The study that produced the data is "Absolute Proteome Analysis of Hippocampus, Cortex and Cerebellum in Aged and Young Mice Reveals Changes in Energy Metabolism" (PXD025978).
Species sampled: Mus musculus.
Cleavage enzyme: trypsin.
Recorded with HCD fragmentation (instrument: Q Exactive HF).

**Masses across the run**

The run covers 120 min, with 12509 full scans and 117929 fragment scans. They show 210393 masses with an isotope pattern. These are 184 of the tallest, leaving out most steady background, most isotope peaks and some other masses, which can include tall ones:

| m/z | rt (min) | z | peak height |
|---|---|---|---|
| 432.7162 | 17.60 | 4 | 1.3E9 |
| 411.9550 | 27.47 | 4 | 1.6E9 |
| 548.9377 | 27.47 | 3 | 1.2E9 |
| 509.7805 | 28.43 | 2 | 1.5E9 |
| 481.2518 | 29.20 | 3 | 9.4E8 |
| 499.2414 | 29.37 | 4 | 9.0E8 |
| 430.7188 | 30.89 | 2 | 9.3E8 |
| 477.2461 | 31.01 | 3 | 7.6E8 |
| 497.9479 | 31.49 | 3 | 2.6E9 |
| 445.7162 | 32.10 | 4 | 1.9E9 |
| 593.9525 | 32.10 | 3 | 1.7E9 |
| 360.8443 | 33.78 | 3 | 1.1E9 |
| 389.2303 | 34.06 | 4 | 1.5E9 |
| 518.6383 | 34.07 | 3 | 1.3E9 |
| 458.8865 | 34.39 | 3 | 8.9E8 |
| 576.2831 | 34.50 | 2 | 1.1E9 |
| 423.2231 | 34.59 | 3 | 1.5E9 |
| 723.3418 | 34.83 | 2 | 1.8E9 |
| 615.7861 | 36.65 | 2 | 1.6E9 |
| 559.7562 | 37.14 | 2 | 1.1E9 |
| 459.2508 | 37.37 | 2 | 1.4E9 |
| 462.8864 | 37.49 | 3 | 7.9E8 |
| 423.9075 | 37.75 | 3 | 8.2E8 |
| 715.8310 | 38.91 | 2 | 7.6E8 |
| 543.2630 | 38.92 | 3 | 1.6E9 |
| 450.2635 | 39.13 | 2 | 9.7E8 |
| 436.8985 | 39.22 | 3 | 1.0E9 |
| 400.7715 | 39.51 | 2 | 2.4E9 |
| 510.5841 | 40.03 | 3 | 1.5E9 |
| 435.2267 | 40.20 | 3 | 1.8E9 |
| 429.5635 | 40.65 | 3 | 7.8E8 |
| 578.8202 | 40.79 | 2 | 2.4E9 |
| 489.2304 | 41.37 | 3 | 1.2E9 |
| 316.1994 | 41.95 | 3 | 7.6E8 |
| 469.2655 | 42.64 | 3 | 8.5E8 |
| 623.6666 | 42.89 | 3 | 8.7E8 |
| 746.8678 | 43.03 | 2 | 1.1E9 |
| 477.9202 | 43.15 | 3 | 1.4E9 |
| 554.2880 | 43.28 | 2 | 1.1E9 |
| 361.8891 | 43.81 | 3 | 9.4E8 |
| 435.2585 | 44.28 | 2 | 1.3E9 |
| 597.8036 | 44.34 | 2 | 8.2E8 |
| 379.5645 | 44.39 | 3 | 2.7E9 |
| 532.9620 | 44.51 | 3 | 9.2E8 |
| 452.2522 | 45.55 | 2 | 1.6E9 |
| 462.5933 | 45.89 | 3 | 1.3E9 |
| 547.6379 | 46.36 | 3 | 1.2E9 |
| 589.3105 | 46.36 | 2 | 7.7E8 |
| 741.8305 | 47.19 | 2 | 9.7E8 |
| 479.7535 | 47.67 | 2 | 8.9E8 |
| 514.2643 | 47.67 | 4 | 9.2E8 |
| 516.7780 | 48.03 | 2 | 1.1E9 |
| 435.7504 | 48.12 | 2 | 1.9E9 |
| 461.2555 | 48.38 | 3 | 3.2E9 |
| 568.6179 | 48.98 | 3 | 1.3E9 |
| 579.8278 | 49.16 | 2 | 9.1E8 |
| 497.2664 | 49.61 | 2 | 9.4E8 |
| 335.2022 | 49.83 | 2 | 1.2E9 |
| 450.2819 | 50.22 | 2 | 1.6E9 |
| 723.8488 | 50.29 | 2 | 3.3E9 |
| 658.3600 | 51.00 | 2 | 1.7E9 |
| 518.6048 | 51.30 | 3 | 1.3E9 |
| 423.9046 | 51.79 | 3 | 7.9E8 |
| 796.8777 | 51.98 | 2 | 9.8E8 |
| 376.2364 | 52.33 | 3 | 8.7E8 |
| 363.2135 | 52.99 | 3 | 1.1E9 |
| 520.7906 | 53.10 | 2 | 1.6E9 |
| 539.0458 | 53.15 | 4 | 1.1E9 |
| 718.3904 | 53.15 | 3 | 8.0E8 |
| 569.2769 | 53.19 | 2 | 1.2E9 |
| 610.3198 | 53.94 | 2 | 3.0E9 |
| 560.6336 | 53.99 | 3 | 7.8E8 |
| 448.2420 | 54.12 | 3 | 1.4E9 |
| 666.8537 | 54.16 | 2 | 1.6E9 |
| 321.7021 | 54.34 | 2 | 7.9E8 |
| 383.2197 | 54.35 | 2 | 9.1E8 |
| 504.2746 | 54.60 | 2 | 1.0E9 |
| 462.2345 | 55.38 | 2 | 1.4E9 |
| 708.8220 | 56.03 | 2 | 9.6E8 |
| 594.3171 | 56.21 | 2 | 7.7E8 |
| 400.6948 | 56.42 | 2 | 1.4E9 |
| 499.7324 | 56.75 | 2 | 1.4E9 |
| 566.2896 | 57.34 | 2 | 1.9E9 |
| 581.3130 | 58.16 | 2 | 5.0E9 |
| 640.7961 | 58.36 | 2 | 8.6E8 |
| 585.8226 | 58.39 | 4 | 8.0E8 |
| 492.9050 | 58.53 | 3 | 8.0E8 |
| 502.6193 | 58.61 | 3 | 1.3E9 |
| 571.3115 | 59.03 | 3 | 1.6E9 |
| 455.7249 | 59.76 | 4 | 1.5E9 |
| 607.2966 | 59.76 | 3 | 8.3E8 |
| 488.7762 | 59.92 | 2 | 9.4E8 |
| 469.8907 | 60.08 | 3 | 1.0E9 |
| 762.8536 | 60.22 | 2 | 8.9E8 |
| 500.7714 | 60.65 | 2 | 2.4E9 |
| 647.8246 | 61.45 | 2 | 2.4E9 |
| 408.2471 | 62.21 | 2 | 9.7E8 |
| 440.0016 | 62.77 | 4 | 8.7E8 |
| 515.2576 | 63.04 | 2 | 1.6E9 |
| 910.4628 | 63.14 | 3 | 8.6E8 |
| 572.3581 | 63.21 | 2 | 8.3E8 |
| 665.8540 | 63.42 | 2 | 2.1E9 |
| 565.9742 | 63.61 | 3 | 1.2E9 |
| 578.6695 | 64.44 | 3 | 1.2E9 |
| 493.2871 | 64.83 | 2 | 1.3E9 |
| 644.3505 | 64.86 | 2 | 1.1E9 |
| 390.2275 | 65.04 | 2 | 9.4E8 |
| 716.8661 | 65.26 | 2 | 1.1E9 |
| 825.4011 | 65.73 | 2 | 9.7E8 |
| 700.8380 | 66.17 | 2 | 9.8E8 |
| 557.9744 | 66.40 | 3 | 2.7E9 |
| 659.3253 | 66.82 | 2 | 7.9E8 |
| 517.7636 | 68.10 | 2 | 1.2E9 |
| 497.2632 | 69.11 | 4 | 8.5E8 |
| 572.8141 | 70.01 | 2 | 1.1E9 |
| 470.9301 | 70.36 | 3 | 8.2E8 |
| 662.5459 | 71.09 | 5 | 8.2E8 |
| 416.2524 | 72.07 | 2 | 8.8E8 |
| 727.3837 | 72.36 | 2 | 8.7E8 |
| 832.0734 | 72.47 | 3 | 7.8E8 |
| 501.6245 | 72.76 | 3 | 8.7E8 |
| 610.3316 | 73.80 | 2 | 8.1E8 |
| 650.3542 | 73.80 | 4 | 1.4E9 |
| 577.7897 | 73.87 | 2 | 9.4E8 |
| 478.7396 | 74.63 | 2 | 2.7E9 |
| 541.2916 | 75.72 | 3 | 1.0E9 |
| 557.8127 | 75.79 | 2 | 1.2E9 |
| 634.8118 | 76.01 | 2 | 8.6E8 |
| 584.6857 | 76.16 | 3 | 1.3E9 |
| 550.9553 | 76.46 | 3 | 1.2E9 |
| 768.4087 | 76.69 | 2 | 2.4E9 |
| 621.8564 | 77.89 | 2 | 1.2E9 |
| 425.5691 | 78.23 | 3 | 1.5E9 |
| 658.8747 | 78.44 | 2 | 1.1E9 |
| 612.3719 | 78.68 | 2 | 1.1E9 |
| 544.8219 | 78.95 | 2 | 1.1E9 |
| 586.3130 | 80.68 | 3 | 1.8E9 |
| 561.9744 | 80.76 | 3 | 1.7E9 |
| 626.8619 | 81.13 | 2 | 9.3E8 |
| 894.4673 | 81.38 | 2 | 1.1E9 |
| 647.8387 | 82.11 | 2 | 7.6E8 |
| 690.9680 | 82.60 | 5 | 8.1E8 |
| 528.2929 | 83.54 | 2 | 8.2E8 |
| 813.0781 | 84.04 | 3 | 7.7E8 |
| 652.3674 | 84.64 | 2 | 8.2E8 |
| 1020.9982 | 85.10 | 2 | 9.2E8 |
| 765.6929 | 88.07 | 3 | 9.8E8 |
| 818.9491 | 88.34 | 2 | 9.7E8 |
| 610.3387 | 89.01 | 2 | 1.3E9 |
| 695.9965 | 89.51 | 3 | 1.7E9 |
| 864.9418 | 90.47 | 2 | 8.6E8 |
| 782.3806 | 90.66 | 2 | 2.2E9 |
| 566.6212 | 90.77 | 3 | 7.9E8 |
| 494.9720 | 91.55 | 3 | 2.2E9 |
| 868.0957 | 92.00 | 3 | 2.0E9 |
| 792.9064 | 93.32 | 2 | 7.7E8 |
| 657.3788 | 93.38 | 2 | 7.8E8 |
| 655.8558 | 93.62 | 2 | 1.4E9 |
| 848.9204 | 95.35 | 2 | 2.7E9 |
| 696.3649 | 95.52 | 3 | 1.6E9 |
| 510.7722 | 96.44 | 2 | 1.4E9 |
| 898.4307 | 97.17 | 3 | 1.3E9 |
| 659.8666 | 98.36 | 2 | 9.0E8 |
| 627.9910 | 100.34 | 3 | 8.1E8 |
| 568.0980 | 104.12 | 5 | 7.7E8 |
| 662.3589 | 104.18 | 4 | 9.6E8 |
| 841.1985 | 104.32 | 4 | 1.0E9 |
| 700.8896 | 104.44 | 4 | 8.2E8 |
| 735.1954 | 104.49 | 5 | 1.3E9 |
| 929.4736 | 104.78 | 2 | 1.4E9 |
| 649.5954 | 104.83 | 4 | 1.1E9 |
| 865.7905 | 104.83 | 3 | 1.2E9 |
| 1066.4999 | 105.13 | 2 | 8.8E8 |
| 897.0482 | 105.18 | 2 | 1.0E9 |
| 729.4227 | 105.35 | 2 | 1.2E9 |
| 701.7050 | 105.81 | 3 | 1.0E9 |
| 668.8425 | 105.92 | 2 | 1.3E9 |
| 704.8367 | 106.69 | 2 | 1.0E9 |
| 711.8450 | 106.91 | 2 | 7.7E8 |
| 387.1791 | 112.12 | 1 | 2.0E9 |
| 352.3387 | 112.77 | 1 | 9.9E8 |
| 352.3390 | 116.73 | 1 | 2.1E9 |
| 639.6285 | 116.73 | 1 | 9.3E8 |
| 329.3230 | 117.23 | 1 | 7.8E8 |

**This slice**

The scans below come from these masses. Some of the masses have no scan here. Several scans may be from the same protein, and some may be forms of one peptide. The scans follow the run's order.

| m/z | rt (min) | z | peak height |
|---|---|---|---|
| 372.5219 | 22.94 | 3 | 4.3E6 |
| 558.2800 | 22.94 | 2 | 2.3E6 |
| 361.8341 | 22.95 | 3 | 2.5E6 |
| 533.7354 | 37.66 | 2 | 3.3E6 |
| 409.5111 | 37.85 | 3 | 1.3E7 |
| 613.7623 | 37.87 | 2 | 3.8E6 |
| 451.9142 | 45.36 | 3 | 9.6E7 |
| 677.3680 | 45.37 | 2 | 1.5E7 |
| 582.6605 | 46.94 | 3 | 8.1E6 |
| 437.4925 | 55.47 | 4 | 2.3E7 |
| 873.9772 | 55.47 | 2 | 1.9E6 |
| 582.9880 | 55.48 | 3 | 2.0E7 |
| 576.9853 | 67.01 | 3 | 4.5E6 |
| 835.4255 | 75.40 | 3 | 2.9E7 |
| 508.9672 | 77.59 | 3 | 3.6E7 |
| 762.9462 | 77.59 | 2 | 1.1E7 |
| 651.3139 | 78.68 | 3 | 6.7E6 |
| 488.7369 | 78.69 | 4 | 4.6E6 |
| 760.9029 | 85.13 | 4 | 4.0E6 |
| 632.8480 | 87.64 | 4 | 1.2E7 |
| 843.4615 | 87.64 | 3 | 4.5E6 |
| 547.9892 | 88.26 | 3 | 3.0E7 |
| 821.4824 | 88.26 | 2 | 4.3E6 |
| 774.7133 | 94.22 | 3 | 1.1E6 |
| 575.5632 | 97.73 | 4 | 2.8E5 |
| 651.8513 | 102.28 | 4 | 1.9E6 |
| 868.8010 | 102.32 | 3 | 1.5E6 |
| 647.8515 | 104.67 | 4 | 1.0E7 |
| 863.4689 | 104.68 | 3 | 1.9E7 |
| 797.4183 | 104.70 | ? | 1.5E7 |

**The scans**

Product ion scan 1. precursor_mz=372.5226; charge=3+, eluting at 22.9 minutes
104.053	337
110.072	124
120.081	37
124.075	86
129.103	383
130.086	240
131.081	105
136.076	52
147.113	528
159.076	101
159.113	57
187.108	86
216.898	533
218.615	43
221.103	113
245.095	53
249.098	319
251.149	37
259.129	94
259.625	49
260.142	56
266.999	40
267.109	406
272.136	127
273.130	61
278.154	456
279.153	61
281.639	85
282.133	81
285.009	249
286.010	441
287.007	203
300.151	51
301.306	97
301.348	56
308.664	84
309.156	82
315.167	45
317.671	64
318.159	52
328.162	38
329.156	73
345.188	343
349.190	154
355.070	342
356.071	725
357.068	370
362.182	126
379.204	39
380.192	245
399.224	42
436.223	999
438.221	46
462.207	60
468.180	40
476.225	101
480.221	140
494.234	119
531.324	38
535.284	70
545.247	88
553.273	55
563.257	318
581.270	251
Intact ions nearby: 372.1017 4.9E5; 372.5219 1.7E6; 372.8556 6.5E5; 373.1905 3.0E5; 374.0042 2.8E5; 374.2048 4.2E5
Ion assignments:
436.223 y4
147.113 y1
278.154 y2
267.109 b2
129.103 y1-H2O
104.053 imm(M)
249.098 b2-H2O
563.257 b5-H2O
581.270 b5
380.192 b3
130.086 y1-NH3
349.190 y3
362.182 b3-H2O
110.072 imm(H)
494.234 b4
131.081 internal-SA-CO
476.225 b4-H2O
159.076 internal-SA
187.108 internal-SV
282.133 b5-H2O++
159.113 internal-SV-CO
260.142 y2-H2O
553.273 a5
315.167 internal-INS
218.615 y4++
251.149 internal-HI
Match: EHINSVSAMK
Estimated confidence: 99%

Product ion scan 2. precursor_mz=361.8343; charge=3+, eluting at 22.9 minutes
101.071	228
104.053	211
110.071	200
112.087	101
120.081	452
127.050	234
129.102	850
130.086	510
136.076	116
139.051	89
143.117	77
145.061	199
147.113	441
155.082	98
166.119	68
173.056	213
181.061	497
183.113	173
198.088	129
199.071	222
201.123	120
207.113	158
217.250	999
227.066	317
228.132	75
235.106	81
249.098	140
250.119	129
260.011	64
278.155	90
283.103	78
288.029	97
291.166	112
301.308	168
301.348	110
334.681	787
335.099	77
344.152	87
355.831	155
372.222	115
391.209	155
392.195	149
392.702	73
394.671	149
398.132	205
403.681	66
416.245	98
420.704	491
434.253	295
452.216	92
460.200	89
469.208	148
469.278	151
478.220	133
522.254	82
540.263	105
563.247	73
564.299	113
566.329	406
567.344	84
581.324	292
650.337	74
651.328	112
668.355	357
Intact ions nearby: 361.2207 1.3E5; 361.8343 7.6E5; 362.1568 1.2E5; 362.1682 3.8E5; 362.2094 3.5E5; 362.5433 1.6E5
Ion assignments:
129.102 y1-H2O
334.681 y5++
130.086 y1-NH3
420.704 y7++
120.081 imm(F)
147.113 y1
668.355 y5
227.066 b2-NH3
434.253 y3
581.324 y4
101.071 a1
173.056 internal-DG
104.053 imm(M)
398.132 b4-H2O
145.061 internal-DG-CO
207.113 internal-SF-CO
355.831 p-H2O+++
391.209 internal-SFR
394.671 b7-H2O++
392.195 y6++
478.220 y8++
564.299 y4-NH3
291.166 y4++
651.328 y5-NH3
112.087 imm(R-NH3)
416.245 y3-H2O
278.155 y2
522.254 internal-SFRM
235.106 internal-SF
283.103 b3-H2O
Match: QDGDSFRMK
Estimated confidence: 99%

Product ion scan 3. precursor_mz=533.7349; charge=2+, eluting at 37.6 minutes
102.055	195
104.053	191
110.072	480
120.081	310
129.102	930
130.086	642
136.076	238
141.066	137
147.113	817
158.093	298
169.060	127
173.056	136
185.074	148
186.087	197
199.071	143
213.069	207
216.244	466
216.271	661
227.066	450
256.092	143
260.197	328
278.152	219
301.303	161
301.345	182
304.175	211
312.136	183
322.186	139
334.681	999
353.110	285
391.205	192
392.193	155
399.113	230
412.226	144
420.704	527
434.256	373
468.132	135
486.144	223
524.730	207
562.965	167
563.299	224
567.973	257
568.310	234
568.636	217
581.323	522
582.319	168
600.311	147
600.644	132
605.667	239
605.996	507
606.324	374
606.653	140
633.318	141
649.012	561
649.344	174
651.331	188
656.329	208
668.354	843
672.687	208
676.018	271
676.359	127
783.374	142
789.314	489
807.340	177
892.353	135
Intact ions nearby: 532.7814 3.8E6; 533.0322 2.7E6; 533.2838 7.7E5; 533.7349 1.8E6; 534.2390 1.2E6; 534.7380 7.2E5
Compared with scan 2, this peptide measures about 17.03 Da lighter. Recurring here: scan 2's y1, y2, y3, y4, y5, y5++, y6++ and y7++.
Ion assignments:
334.681 y5++
129.102 y1-H2O
668.354 y5
147.113 y1
130.086 y1-NH3
420.704 y7++
581.323 y4
789.314 b7
227.066 b2
434.256 y3
120.081 imm(F)
399.113 b4
486.144 b5
278.152 y2
304.175 internal-FR
524.730 p-H2O++
391.205 internal-SFR
104.053 imm(M)
651.331 y5-NH3
392.193 y6++
199.071 a2
256.092 a3
783.374 y6
173.056 internal-DG
468.132 b5-H2O
Match: [Gln->pyro-Glu]-QDGDSFRMK
Estimated confidence: 99%

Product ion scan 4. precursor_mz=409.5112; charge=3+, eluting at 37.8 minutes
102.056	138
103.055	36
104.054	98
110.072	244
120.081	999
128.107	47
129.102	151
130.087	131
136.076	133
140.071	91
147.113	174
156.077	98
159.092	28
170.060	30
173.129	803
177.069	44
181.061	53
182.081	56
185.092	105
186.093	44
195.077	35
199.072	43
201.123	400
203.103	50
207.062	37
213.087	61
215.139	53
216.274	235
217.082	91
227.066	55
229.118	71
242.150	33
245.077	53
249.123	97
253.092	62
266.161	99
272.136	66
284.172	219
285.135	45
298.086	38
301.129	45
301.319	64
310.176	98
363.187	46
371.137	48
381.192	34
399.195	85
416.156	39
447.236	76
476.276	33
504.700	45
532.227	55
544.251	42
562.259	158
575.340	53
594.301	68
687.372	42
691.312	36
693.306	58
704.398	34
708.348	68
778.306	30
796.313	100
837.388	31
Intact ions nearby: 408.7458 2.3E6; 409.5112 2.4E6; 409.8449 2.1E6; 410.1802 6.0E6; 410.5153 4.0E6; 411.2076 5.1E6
Ion assignments:
173.129 a2
201.123 b2
110.072 imm(H)
284.172 y2
147.113 y1
562.259 y4
129.102 y1-H2O
102.056 imm(E)
136.076 imm(Y)
130.087 y1-NH3
796.313 y6
266.161 y2-H2O
104.054 imm(M)
399.195 y3
253.092 internal-DH
693.306 y5
504.700 y8-H2O++
544.251 y4-H2O
416.156 internal-YDH
381.192 y3-H2O
778.306 y6-H2O
Match: SLETCMYDHK
Estimated confidence: 99%
Probably mixed in: FEDENFHYK (3+, m/z 410.18): y2 310.176, y3 447.236, y4 594.301, y5 708.348, y6 837.388

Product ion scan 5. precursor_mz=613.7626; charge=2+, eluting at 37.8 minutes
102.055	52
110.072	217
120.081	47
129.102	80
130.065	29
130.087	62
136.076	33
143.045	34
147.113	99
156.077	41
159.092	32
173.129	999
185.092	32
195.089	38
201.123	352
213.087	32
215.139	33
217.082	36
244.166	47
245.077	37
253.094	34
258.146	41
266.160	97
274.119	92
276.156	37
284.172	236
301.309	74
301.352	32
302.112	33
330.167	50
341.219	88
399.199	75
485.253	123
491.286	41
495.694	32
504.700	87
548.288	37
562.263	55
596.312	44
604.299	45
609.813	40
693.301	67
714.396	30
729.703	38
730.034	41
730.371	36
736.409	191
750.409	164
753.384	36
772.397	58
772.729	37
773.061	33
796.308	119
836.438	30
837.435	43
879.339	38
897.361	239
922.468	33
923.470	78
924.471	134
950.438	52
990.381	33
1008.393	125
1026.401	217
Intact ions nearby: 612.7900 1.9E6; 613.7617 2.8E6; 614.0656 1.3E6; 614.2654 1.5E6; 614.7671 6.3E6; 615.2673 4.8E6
The same neutral mass as scan 4, in a different charge state and at about the same time. Shared peaks include scan 4's b2, y1, y2, y3, y4, y5 and y6.
Ion assignments:
173.129 a2
201.123 b2
897.361 y7
284.172 y2
110.072 imm(H)
1026.401 y8
1008.393 y8-H2O
796.308 y6
147.113 y1
266.160 y2-H2O
504.700 y8-H2O++
129.102 y1-H2O
399.199 y3
693.301 y5
130.087 y1-NH3
562.263 y4
102.055 imm(E)
330.167 b3
253.094 internal-DH
136.076 imm(Y)
Match: SLETCMYDHK
Estimated confidence: 99%

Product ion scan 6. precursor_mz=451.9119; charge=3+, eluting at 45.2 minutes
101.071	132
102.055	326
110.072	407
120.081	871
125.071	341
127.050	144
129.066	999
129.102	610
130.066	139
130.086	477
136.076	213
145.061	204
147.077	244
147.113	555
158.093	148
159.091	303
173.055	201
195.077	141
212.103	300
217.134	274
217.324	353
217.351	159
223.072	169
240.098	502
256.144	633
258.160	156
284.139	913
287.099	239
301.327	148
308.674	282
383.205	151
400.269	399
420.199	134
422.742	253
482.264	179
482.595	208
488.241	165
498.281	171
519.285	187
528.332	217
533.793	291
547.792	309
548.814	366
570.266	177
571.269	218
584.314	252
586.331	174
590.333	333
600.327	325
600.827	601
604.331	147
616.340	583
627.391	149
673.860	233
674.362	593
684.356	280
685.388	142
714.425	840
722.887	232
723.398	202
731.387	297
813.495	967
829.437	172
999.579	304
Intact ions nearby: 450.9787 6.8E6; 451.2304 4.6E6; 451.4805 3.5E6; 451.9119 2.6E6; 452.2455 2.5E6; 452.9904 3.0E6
Ion assignments:
813.495 y7
714.425 y6
129.102 y1-H2O
147.113 y1
240.098 b2-H2O
130.086 y1-NH3
400.269 y3
548.814 y9++
102.055 a1
999.579 y8
159.091 imm(W)
528.332 y4
383.205 internal-PWV
627.391 y5
604.331 y10-NH3++
101.071 imm(Q)
Match: EQPWVSVQPRK
Estimated confidence: 99%

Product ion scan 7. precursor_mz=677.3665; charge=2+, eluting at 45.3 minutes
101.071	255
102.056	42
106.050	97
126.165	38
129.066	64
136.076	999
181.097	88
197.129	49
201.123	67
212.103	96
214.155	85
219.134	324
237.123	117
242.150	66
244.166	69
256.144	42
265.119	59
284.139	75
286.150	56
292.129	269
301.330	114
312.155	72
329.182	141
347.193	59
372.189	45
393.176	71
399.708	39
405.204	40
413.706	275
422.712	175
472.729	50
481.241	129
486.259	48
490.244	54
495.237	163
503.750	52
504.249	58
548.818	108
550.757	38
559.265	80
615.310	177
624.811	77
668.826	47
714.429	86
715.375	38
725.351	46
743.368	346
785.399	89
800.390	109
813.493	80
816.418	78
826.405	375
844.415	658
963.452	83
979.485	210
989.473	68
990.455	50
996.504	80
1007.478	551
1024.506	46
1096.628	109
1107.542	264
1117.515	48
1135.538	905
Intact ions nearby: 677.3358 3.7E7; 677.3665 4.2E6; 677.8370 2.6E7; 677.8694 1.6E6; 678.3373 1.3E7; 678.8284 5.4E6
The same neutral mass as scan 6, in a different charge state and at about the same time. The peaks in common include scan 6's y6, y7 and y9++.
Ion assignments:
826.405 b7
101.071 imm(Q)
1096.628 y9
548.818 y9++
714.429 y6
813.493 y7
102.056 a1
Match: EQPWVSVQPRK
Estimated confidence: 90%

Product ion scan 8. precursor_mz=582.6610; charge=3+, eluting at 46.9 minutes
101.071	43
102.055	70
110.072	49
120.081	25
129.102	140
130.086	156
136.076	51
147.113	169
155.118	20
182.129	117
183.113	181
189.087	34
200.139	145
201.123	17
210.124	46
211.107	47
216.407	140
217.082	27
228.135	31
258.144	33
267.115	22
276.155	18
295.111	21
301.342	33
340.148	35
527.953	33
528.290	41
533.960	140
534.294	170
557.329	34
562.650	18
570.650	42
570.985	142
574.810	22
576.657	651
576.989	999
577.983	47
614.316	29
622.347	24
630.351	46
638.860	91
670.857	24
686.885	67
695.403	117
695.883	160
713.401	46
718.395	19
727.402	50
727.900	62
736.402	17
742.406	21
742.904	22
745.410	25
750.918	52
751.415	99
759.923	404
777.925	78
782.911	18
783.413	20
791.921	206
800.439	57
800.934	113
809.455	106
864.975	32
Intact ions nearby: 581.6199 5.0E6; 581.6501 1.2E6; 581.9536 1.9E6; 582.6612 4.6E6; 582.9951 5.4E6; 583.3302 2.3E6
Ion assignments:
576.989 p-NH3+++
576.657 p-H2O+++
759.923 y12++
791.921 b13-NH3++
147.113 y1
130.086 y1-NH3
200.139 a2
129.102 y1-H2O
695.403 y11++
809.455 y13++
751.415 y12-NH3++
638.860 y10++
102.055 imm(E)
686.885 y11-NH3++
727.900 b12-NH3++ isotope
800.439 b13++
750.918 y12-H2O++
136.076 imm(Y)
727.402 b12-NH3++
211.107 b2-NH3
630.351 y10-NH3++
210.124 b2-H2O
101.071 a1
340.148 b3-NH3
557.329 y9++
258.144 y2-H2O
228.135 b2
614.316 b10-NH3++
670.857 b11-NH3++
276.155 y2
Match: QVELYRNGQRLLEK
Estimated confidence: 99%

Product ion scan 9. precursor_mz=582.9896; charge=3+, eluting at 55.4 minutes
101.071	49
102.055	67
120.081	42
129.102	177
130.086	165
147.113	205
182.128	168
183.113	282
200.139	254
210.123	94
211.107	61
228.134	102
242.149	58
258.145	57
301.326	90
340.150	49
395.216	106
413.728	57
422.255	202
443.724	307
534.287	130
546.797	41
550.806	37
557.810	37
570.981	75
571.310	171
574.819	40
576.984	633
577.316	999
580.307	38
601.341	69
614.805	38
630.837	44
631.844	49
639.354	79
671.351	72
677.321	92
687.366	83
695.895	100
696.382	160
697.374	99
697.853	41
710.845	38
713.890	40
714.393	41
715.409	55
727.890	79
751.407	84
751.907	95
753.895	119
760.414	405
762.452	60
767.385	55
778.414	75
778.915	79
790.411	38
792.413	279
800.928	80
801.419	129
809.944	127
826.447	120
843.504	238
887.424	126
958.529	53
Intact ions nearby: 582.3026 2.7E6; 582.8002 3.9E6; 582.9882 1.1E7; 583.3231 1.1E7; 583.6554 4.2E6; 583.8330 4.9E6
Against scan 8, this peptide measures about 0.99 Da heavier. Recurring here: that scan's b2 and y1. Shifted by that mass, divided by the ion's charge: scan 8's b13++ to 800.928, y10++ to 639.354, y11++ to 695.895, y12++ to 760.414, y13++ to 809.944.
Ion assignments:
577.316 p-NH3+++
576.984 p-H2O+++
760.414 y12++
443.724 b7-H2O++
792.413 b13-NH3++
200.139 a2
843.504 y7
147.113 y1
422.255 y7++
129.102 y1-H2O
130.086 y1-NH3
809.944 y13++
887.424 b7-NH3
395.216 b6++
228.134 b2
695.895 y11++
751.907 y12-NH3++
210.123 b2-H2O
751.407 y12-H2O++
800.928 b13++
727.890 b12-NH3++
639.354 y10++
671.351 b11-NH3++
102.055 imm(E)
211.107 b2-NH3
258.145 y2-H2O
958.529 y8
340.150 b3-NH3
101.071 a1
630.837 y10-NH3++
614.805 b10-NH3++
Match: QVELYRN[Deamidated]GQRLLEK
Estimated confidence: 99%

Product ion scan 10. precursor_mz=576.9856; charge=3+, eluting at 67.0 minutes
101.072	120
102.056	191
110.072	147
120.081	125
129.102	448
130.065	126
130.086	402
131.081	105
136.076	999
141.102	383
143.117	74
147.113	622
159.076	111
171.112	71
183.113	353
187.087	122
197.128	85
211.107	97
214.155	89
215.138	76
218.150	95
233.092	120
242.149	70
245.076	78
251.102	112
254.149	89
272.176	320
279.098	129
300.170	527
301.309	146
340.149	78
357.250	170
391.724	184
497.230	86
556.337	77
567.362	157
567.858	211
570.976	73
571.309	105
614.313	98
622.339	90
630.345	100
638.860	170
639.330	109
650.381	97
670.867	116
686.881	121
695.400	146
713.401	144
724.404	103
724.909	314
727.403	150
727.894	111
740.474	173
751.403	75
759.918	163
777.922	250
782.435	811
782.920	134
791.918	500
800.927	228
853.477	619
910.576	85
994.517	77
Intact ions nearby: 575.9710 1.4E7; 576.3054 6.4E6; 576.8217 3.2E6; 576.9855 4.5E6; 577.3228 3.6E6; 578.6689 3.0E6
Relative to scan 8, this peptide measures about 17.03 Da lighter. Recurring here: that scan's y1, y10++, y11++ and y12++. Shifted by that mass, divided by the ion's charge: scan 8's b2 to 211.107, b13++ to 791.918.
Ion assignments:
136.076 imm(Y)
147.113 y1
791.918 b13++
129.102 y1-H2O
130.086 y1-NH3
183.113 a2
102.056 imm(E)
638.860 y10++
759.918 y12++
727.403 b12++
695.400 y11++
782.920 b13-H2O++
686.881 y11-NH3++
101.072 imm(Q)
670.867 b11++
571.309 p-NH3+++
630.345 y10-NH3++
614.313 b10++
211.107 b2
340.149 b3
751.403 y12-NH3++
570.976 p-H2O+++
Match: [Gln->pyro-Glu]-QVELYRNGQRLLEK
Estimated confidence: 99%

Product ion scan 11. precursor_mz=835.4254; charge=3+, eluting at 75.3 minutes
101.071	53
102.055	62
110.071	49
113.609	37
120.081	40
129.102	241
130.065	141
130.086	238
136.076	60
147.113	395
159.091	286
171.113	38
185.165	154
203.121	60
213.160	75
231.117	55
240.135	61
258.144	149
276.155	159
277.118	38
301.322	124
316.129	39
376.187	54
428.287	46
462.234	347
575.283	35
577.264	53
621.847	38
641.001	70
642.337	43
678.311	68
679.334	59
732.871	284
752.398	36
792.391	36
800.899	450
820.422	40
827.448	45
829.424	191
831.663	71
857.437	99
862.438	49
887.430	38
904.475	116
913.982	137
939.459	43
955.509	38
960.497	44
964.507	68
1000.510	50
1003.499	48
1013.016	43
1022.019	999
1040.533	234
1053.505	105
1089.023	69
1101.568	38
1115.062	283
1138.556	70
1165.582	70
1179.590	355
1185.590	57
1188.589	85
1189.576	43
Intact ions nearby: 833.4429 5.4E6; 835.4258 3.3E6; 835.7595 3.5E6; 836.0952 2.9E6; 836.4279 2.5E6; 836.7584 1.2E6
Ion assignments:
1022.019 b18++
800.899 b14++
147.113 y1
1179.590 b20++
462.234 y3
159.091 imm(W)
732.871 y12++
1115.062 b19++
129.102 y1-H2O
130.086 y1-NH3
1040.533 b9
829.424 p-H2O+++
276.155 y2
185.165 a2
258.144 y2-H2O
913.982 b16++
904.475 y7
857.437 b15++
213.160 b2
678.311 y5
964.507 b17++
102.055 imm(E)
101.071 imm(Q)
577.264 y4
960.497 y16++
642.337 b11++
1013.016 b18-H2O++
316.129 internal-WE
171.113 internal-AV
955.509 b17-H2O++
792.391 b14-NH3++
Match: IVQEDRAVESRTTDLLTDWEK
Estimated confidence: 99%

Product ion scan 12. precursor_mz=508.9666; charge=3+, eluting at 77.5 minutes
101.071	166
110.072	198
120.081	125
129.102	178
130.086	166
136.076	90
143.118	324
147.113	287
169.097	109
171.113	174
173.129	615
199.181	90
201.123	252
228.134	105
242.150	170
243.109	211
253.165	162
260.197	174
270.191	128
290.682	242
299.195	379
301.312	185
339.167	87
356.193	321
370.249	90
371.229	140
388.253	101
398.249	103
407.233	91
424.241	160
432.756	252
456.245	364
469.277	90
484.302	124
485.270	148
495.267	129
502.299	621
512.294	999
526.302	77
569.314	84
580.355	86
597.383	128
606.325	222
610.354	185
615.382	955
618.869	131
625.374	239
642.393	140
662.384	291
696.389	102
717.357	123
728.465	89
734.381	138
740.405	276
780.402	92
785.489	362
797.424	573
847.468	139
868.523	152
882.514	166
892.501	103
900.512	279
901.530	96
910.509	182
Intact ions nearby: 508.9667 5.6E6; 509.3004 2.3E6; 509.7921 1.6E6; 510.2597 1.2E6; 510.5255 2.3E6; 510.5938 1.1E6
Ion assignments:
512.294 b4
615.382 y5
502.299 y4
797.424 b7
785.489 y7
143.118 internal-GL-CO
356.193 internal-QNL
147.113 y1
900.512 y8
740.405 b6
625.374 b5
243.109 internal-QN
910.509 b8
129.102 y1-H2O
260.197 y2
171.113 internal-GL
242.150 internal-QL
101.071 imm(Q)
130.086 y1-NH3
882.514 y8-H2O
253.165 b2-NH3
485.270 y4-NH3
371.229 y3-NH3
495.267 b4-NH3
597.383 a5
270.191 b2
484.302 a4
228.134 internal-NL
398.249 b3
892.501 b8-H2O
388.253 y3
780.402 b7-NH3
469.277 internal-LLNQ
728.465 y6
569.314 b10++
Match: LRQNLDGLLNQLK
Estimated confidence: 99%

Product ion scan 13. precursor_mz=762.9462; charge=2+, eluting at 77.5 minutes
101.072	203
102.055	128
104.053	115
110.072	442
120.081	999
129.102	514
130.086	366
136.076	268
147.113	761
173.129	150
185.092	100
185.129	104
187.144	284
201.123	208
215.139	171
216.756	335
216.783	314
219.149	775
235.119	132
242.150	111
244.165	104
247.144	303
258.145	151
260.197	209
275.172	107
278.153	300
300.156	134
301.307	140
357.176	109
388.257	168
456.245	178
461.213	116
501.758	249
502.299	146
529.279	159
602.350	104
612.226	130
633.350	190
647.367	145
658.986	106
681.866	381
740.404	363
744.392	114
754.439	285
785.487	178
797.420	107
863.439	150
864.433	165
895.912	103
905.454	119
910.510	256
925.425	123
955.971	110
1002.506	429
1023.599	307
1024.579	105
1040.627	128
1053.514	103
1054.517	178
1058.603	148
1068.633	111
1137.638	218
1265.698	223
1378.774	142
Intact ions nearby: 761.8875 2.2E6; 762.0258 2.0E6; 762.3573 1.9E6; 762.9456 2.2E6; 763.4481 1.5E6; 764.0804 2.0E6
Same neutral mass as scan 12, at another charge and at about the same time. The peaks in common include scan 12's b6, b7, b8, y1, y2, y3, y4 and y7.
Ion assignments:
147.113 y1
129.102 y1-H2O
130.086 y1-NH3
740.404 b6
1023.599 b9
754.439 p-NH3++
910.510 b8
1265.698 b11
1137.638 b10
260.197 y2
101.072 imm(Q)
633.350 b11++
785.487 y7
388.257 y3
502.299 y4
1378.774 b12
797.420 b7
Match: LRQNLDGLLNQLK
Estimated confidence: 98%
Probably mixed in: TLTGKTITLEVEPSDTIENVK (3+, m/z 763.41): b2 215.139, b6 602.350, y8 905.454, y9 1002.506, b10 1058.603

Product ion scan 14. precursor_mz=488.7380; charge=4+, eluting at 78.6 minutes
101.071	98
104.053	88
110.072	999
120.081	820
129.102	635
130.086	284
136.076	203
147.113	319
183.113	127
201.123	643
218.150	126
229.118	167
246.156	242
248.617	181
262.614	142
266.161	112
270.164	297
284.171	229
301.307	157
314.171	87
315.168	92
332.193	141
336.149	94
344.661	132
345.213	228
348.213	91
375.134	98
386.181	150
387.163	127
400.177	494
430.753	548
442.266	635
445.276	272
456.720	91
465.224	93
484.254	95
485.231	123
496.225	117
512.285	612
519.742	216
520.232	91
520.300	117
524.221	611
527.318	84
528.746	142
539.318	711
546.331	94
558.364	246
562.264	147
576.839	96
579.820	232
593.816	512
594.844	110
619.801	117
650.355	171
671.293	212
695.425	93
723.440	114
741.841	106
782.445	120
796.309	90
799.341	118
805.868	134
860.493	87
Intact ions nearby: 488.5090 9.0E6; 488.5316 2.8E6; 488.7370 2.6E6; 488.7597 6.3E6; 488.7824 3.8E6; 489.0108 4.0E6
Against scan 4, this peptide measures about 725.41 Da heavier. The peaks in common include scan 4's y1, y2, y4 and y6.
Ion assignments:
110.072 imm(H)
201.123 a2
129.102 y1-H2O
147.113 y1
130.086 y1-NH3
284.171 y2
136.076 imm(Y)
229.118 b2
562.264 y4
805.868 y13++
266.161 y2-H2O
796.309 y6
104.053 imm(M)
Match: IDLEVRSLETCMYDHK
Estimated confidence: 90%
Probably mixed in: DRDHFQLGSLSHLLNAK (4+, m/z 488.51): y2 218.150, y3 332.193, b3 387.163, y4 445.276, b4 524.221, y5 558.364, b5 671.293, y7 782.445, b6 799.341

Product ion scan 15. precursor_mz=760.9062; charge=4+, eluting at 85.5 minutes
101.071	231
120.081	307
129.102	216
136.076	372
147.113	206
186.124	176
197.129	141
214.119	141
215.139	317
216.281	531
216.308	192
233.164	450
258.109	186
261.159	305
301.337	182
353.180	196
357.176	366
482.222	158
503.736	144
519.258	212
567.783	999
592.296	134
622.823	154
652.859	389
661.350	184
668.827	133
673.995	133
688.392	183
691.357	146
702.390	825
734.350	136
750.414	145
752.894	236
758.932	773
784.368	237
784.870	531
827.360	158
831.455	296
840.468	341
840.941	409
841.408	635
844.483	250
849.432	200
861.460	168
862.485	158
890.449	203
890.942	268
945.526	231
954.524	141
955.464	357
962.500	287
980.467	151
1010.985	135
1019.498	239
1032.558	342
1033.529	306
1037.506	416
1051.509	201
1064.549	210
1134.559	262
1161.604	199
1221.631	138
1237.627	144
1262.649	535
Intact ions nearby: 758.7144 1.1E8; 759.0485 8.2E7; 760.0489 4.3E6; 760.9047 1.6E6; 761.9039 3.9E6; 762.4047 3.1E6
Ion assignments:
567.783 y9++
702.390 b12++
758.932 b13++
1037.506 y8
652.859 b11++
136.076 imm(Y)
840.468 b14++
1134.559 y9
1019.498 y8-H2O
101.071 imm(Q)
129.102 y1-H2O
519.258 y8++
147.113 y1
186.124 a2
750.414 b13-NH3++
214.119 b2
Match: NVVHELRITNQVIYLNPPIEECRYK
Estimated confidence: 90%

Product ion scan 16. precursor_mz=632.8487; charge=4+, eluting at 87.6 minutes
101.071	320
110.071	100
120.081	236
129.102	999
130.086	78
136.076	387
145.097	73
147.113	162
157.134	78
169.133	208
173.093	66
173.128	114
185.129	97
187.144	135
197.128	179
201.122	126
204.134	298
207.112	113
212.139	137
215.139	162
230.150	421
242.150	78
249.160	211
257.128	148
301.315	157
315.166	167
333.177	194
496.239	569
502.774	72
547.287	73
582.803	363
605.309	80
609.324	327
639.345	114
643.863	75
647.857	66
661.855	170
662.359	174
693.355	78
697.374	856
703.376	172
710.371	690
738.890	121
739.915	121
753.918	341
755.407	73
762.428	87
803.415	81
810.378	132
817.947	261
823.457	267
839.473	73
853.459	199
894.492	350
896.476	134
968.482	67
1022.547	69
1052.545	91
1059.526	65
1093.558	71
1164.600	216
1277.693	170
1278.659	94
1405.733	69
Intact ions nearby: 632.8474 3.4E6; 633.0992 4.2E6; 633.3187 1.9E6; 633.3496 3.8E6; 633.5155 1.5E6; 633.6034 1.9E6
Ion assignments:
129.102 y1-H2O
697.374 b13++
710.371 y6
496.239 y4
230.150 b2
136.076 imm(Y)
894.492 y8
753.918 b14++
609.324 y5
101.071 imm(Q)
204.134 y2
823.457 y7
817.947 b15++
169.133 internal-PV-CO
853.459 b16++
333.177 y3
197.128 internal-PV
662.359 b12++ isotope
661.855 b12++
315.166 y3-H2O
147.113 y1
215.139 internal-LT
212.139 b2-H2O
187.144 internal-LT-CO
201.122 internal-VT
173.128 internal-VT-CO
185.129 internal-AL
130.086 y1-NH3
157.134 internal-AL-CO
242.150 internal-LQ
502.774 y9-H2O++
1022.547 y9
Match: TKPVTGNLRPEEALQALTIYEGK
Estimated confidence: 99%

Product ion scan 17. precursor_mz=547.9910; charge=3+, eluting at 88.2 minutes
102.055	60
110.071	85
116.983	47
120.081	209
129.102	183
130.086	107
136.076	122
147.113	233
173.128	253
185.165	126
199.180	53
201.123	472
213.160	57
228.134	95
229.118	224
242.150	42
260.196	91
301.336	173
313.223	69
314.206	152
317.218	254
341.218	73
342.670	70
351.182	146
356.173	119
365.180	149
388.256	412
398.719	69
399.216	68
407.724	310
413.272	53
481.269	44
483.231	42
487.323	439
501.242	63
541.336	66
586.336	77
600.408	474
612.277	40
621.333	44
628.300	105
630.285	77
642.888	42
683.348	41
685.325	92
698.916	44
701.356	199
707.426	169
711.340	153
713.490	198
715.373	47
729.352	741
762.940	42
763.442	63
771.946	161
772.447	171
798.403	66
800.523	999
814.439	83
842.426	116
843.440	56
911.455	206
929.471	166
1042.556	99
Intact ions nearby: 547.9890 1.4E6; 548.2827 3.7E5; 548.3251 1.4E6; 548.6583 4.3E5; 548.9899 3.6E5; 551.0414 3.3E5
Ion assignments:
800.523 y8
729.352 b6
600.408 y6
201.123 a2
487.323 y5
388.256 y4
317.218 y3
147.113 y1
229.118 b2
911.455 b8-H2O
701.356 a6
713.490 y7
129.102 y1-H2O
772.447 y14++ isotope
707.426 y13++
929.471 b8
771.946 y14++
711.340 b6-H2O
314.206 internal-ISL
365.180 b6++
185.165 internal-LV-CO
356.173 b6-H2O++
130.086 y1-NH3
628.300 b5
1042.556 b9
228.134 internal-VAG
260.196 y2
341.218 internal-LVAG
501.242 internal-ERNT
763.442 y14-H2O++ isotope
102.055 imm(E)
213.160 internal-LV
698.916 y13-NH3++
762.940 y14-H2O++
242.150 internal-AGL
Match: VEERNTISLLVAGLK
Estimated confidence: 99%

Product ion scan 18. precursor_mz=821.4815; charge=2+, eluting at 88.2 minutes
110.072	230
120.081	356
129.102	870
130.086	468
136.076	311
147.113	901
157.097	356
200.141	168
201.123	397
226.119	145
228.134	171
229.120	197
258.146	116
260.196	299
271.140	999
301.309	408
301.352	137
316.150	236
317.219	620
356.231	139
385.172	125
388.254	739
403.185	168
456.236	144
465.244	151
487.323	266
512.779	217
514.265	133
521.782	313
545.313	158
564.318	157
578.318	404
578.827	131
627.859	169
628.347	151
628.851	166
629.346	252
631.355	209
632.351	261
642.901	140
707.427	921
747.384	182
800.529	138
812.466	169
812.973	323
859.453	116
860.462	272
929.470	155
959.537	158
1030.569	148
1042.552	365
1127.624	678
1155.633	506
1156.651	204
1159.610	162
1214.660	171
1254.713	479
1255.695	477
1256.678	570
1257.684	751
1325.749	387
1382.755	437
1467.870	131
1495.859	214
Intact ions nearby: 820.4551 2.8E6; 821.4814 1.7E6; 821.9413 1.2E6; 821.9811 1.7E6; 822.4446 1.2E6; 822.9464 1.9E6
The same neutral mass as scan 17, in a different charge state and at about the same time. Recurring here: scan 17's b9, y1, y2, y3, y4, y5, y8 and y13++.
Ion assignments:
707.427 y13++
147.113 y1
129.102 y1-H2O
388.254 y4
317.219 y3
1155.633 b10
1254.713 b11
130.086 y1-NH3
1382.755 b13
578.318 b10++
201.123 a2
1325.749 b12
1042.552 b9
812.973 p-NH3++
521.782 b9++
260.196 y2
487.323 y5
512.779 b9-H2O++
1495.859 b14
229.120 b2
228.134 internal-VAG
812.466 p-H2O++
627.859 b11++
929.470 b8
465.244 b8++
456.236 b8-H2O++
642.901 y12++
800.529 y8
514.265 b4
Match: VEERNTISLLVAGLK
Estimated confidence: 99%

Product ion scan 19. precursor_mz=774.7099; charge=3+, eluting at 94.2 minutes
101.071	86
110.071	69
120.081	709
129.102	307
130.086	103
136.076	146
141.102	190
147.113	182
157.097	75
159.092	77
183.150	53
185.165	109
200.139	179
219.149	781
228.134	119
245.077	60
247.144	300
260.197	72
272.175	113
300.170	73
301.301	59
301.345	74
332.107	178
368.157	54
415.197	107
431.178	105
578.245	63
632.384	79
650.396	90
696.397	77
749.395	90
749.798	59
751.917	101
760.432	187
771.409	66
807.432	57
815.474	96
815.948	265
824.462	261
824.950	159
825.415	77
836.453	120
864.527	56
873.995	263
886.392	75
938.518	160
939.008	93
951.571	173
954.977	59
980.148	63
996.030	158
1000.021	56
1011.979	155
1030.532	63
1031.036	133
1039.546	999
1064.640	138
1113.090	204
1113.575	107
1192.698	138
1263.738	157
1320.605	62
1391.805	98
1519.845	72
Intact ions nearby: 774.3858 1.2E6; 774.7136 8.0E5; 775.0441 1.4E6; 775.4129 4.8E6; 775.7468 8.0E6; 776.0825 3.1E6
Ion assignments:
129.102 y1-H2O
147.113 y1
1011.979 y17++
136.076 imm(Y)
272.175 a2
415.197 b3
130.086 y1-NH3
101.071 imm(Q)
159.092 imm(W)
300.170 b2
Match: LWDMQAENIYNRLGEDLNK
Estimated confidence: 60%

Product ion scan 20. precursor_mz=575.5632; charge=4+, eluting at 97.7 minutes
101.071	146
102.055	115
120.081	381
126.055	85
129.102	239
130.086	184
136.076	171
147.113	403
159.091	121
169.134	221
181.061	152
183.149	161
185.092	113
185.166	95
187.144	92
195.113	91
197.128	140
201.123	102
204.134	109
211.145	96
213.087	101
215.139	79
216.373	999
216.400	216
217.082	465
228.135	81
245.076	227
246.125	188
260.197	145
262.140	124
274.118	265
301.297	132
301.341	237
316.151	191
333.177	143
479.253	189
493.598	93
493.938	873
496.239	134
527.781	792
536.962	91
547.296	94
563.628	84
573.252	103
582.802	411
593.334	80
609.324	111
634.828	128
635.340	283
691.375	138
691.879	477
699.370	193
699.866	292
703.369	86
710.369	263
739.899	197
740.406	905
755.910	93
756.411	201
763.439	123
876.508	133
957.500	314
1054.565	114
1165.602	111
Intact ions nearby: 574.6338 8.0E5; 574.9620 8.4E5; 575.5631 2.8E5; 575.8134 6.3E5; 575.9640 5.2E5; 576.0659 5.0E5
Relative to scan 16, this peptide measures about 229.14 Da lighter. Recurring here: scan 16's y1, y2, y3, y4, y5 and y6. Shifted by that mass, divided by the ion's charge: that scan's b13++ to 582.802 (b11++ here), b15++ to 703.369 (b13++ here).
Ion assignments:
582.802 b11++
147.113 y1
710.369 y6
129.102 y1-H2O
169.134 a2
316.151 y3-NH3
130.086 y1-NH3
136.076 imm(Y)
101.071 imm(Q)
333.177 y3
197.128 b2
496.239 y4
102.055 imm(E)
609.324 y5
204.134 y2
703.369 b13++
Match: PVTGNLRPEEALQALTIYEGK
Estimated confidence: 99%

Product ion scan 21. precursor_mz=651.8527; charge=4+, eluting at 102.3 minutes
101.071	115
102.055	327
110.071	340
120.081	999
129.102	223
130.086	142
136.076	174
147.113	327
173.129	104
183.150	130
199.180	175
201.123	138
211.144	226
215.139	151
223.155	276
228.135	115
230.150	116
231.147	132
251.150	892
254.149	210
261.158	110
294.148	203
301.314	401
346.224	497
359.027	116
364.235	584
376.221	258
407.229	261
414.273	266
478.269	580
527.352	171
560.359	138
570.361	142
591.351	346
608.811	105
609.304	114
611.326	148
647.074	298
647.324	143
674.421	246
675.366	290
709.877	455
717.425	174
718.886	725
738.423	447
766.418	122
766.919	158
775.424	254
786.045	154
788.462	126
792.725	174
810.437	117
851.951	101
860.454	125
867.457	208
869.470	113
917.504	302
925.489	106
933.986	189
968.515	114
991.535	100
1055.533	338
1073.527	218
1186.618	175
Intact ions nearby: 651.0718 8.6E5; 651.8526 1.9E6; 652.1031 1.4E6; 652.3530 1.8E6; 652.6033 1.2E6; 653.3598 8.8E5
Ion assignments:
120.081 imm(F)
251.150 b2
718.886 b12++
364.235 b3
478.269 y4
346.224 b3-H2O
709.877 b12-H2O++
738.423 y6
591.351 y5
110.071 imm(H)
1055.533 y9
147.113 y1
102.055 imm(E)
675.366 b11++
223.155 a2
414.273 y4-CH4SO
407.229 y3
775.424 b13++
674.421 y6-CH4SO
211.144 internal-LP
129.102 y1-H2O
867.457 y7
294.148 y2
933.986 b16++
527.352 y5-CH4SO
766.919 b13-NH3++
130.086 y1-NH3
201.123 internal-SI
560.359 b5
231.147 b4++
183.150 internal-LP-CO
860.454 b15-H2O++
766.418 b13-H2O++
810.437 b14-NH3++
230.150 y2-CH4SO
101.071 imm(Q)
968.515 y8
869.470 b15++
925.489 b16-NH3++
173.129 internal-SI-CO
Match: HLLPVETQRFQSISTEFLALM[Oxidation]K
Estimated confidence: 99%
Probably mixed in: GTLIEAFPVLGGK (2+, m/z 651.38): y3 261.158, y6 570.361, y7 717.425, y8 788.462, y9 917.504

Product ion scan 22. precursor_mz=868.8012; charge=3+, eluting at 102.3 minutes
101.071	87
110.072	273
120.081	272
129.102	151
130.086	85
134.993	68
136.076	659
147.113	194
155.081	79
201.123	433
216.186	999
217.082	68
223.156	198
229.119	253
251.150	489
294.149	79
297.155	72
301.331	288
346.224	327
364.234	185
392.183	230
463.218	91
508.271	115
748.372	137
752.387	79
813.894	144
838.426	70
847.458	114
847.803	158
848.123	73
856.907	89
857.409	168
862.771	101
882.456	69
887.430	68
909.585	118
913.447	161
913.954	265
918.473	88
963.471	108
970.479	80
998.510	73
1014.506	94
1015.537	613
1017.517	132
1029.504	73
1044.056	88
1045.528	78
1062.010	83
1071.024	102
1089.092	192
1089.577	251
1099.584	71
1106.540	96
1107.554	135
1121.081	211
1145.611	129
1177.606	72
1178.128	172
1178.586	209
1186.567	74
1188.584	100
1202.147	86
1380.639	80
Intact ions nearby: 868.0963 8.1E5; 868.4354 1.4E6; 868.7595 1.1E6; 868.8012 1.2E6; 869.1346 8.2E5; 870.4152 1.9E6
Same neutral mass as scan 21, at another charge and at about the same time. Shared peaks include that scan's b2, b3, y1 and y2.
Ion assignments:
251.150 b2
346.224 b3-H2O
110.072 imm(H)
120.081 imm(F)
1121.081 y19++
223.156 a2
147.113 y1
364.234 b3
129.102 y1-H2O
1014.506 y17-NH3++
101.071 imm(Q)
130.086 y1-NH3
294.149 y2
998.510 b17-H2O++
1099.584 b19++
Match: HLLPVETQRFQSISTEFLALM[Oxidation]K
Estimated confidence: 60%
Probably mixed in: DLYANTVLSGGTTMYPGIADRMQK (3+, m/z 868.09): b2 229.119, b3 392.183, b4 463.218, y6 748.372, y9 1015.537

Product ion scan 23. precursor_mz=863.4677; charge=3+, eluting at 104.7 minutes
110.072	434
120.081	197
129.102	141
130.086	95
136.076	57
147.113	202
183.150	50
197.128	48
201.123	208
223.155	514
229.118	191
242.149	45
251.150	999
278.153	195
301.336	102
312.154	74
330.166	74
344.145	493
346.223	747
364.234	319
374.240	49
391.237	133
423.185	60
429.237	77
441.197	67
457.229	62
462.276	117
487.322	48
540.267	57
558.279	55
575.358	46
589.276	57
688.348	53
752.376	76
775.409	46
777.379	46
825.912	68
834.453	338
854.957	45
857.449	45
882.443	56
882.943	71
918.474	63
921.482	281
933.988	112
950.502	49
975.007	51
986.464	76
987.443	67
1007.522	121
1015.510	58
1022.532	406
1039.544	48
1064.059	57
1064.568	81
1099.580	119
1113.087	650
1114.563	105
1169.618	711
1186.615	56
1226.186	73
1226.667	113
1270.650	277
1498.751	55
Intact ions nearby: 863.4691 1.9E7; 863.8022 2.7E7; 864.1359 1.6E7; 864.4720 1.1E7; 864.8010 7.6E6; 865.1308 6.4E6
Compared with scan 21, the neutral mass is about 16.00 Da lighter. Shared peaks include scan 21's b2, b3, b16++ and y1. Shifted by that mass: scan 21's y2 to 278.153, y3 to 391.237, y4 to 462.276, y5 to 575.358, y9 to 1039.544.
Ion assignments:
251.150 b2
346.223 b3-H2O
1169.618 y20++
1113.087 y19++
223.155 a2
110.072 imm(H)
364.234 b3
201.123 internal-SI
147.113 y1
120.081 imm(F)
278.153 y2
229.118 internal-VE
129.102 y1-H2O
391.237 y3
1007.522 b17++
1099.580 b19++
462.276 y4
933.988 b16++
130.086 y1-NH3
1064.568 b18++ isotope
312.154 internal-VET-H2O
330.166 internal-VET
1064.059 b18++
950.502 y16++
1039.544 y9
197.128 internal-PV
575.358 y5
Match: HLLPVETQRFQSISTEFLALMK
Estimated confidence: 99%

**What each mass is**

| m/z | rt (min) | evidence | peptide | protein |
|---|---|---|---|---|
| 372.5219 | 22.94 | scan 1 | EHINSVSAMK | Dync1h1 |
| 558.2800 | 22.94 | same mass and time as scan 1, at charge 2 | EHINSVSAMK | Dync1h1 |
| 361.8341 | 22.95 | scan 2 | QDGDSFRMK | Dync1h1 |
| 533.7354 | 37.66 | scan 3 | [Gln->pyro-Glu]-QDGDSFRMK | Dync1h1 |
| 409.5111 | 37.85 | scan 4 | SLETCMYDHK | Dync1h1 |
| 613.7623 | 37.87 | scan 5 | SLETCMYDHK | Dync1h1 |
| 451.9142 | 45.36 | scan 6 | EQPWVSVQPRK | Dync1h1 |
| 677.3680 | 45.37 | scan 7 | EQPWVSVQPRK | Dync1h1 |
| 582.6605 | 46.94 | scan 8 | QVELYRNGQRLLEK | Dync1h1 |
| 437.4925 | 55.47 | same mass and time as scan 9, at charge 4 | QVELYRN[Deamidated]GQRLLEK | Dync1h1 |
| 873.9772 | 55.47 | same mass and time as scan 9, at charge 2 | QVELYRN[Deamidated]GQRLLEK | Dync1h1 |
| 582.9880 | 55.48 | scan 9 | QVELYRN[Deamidated]GQRLLEK | Dync1h1 |
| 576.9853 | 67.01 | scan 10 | [Gln->pyro-Glu]-QVELYRNGQRLLEK | Dync1h1 |
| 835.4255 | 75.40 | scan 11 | IVQEDRAVESRTTDLLTDWEK | Dync1h1 |
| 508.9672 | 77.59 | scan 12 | LRQNLDGLLNQLK | Dync1h1 |
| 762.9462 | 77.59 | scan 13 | LRQNLDGLLNQLK | Dync1h1 |
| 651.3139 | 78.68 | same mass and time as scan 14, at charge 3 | IDLEVRSLETCMYDHK | Dync1h1 |
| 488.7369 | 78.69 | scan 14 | IDLEVRSLETCMYDHK | Dync1h1 |
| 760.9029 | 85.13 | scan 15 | NVVHELRITNQVIYLNPPIEECRYK | Dync1h1 |
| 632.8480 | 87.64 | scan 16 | TKPVTGNLRPEEALQALTIYEGK | Dync1h1 |
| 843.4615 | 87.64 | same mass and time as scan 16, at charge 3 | TKPVTGNLRPEEALQALTIYEGK | Dync1h1 |
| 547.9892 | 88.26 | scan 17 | VEERNTISLLVAGLK | Dync1h1 |
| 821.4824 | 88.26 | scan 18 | VEERNTISLLVAGLK | Dync1h1 |
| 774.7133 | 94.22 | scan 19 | LWDMQAENIYNRLGEDLNK (uncertain) | Dync1h1, if the peptide is right |
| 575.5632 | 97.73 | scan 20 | PVTGNLRPEEALQALTIYEGK | Dync1h1 |
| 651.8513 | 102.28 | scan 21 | HLLPVETQRFQSISTEFLALM[Oxidation]K | Dync1h1 |
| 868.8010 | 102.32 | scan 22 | HLLPVETQRFQSISTEFLALM[Oxidation]K (uncertain) | Dync1h1, if the peptide is right |
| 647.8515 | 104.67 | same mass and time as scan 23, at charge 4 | HLLPVETQRFQSISTEFLALMK | Dync1h1 |
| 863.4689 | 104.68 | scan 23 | HLLPVETQRFQSISTEFLALMK | Dync1h1 |
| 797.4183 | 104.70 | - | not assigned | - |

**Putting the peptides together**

- Scans 1, 2, 3, 4, 5, 6, 7, 8, 9, 10, 11, 12, 13, 14, 15, 16, 17, 18, 20, 21 and 23: 13 peptides of Cytoplasmic dynein 1 heavy chain 1 (Dync1h1, Q9JHU4). These scans cover residues 682-690, 793-807, 855-870, 955-979, 1184-1197, 1241-1284, 1346-1369, 1497-1506 and 1557-1578 of its 4644 residues. Scans 19 and 22 may belong here too.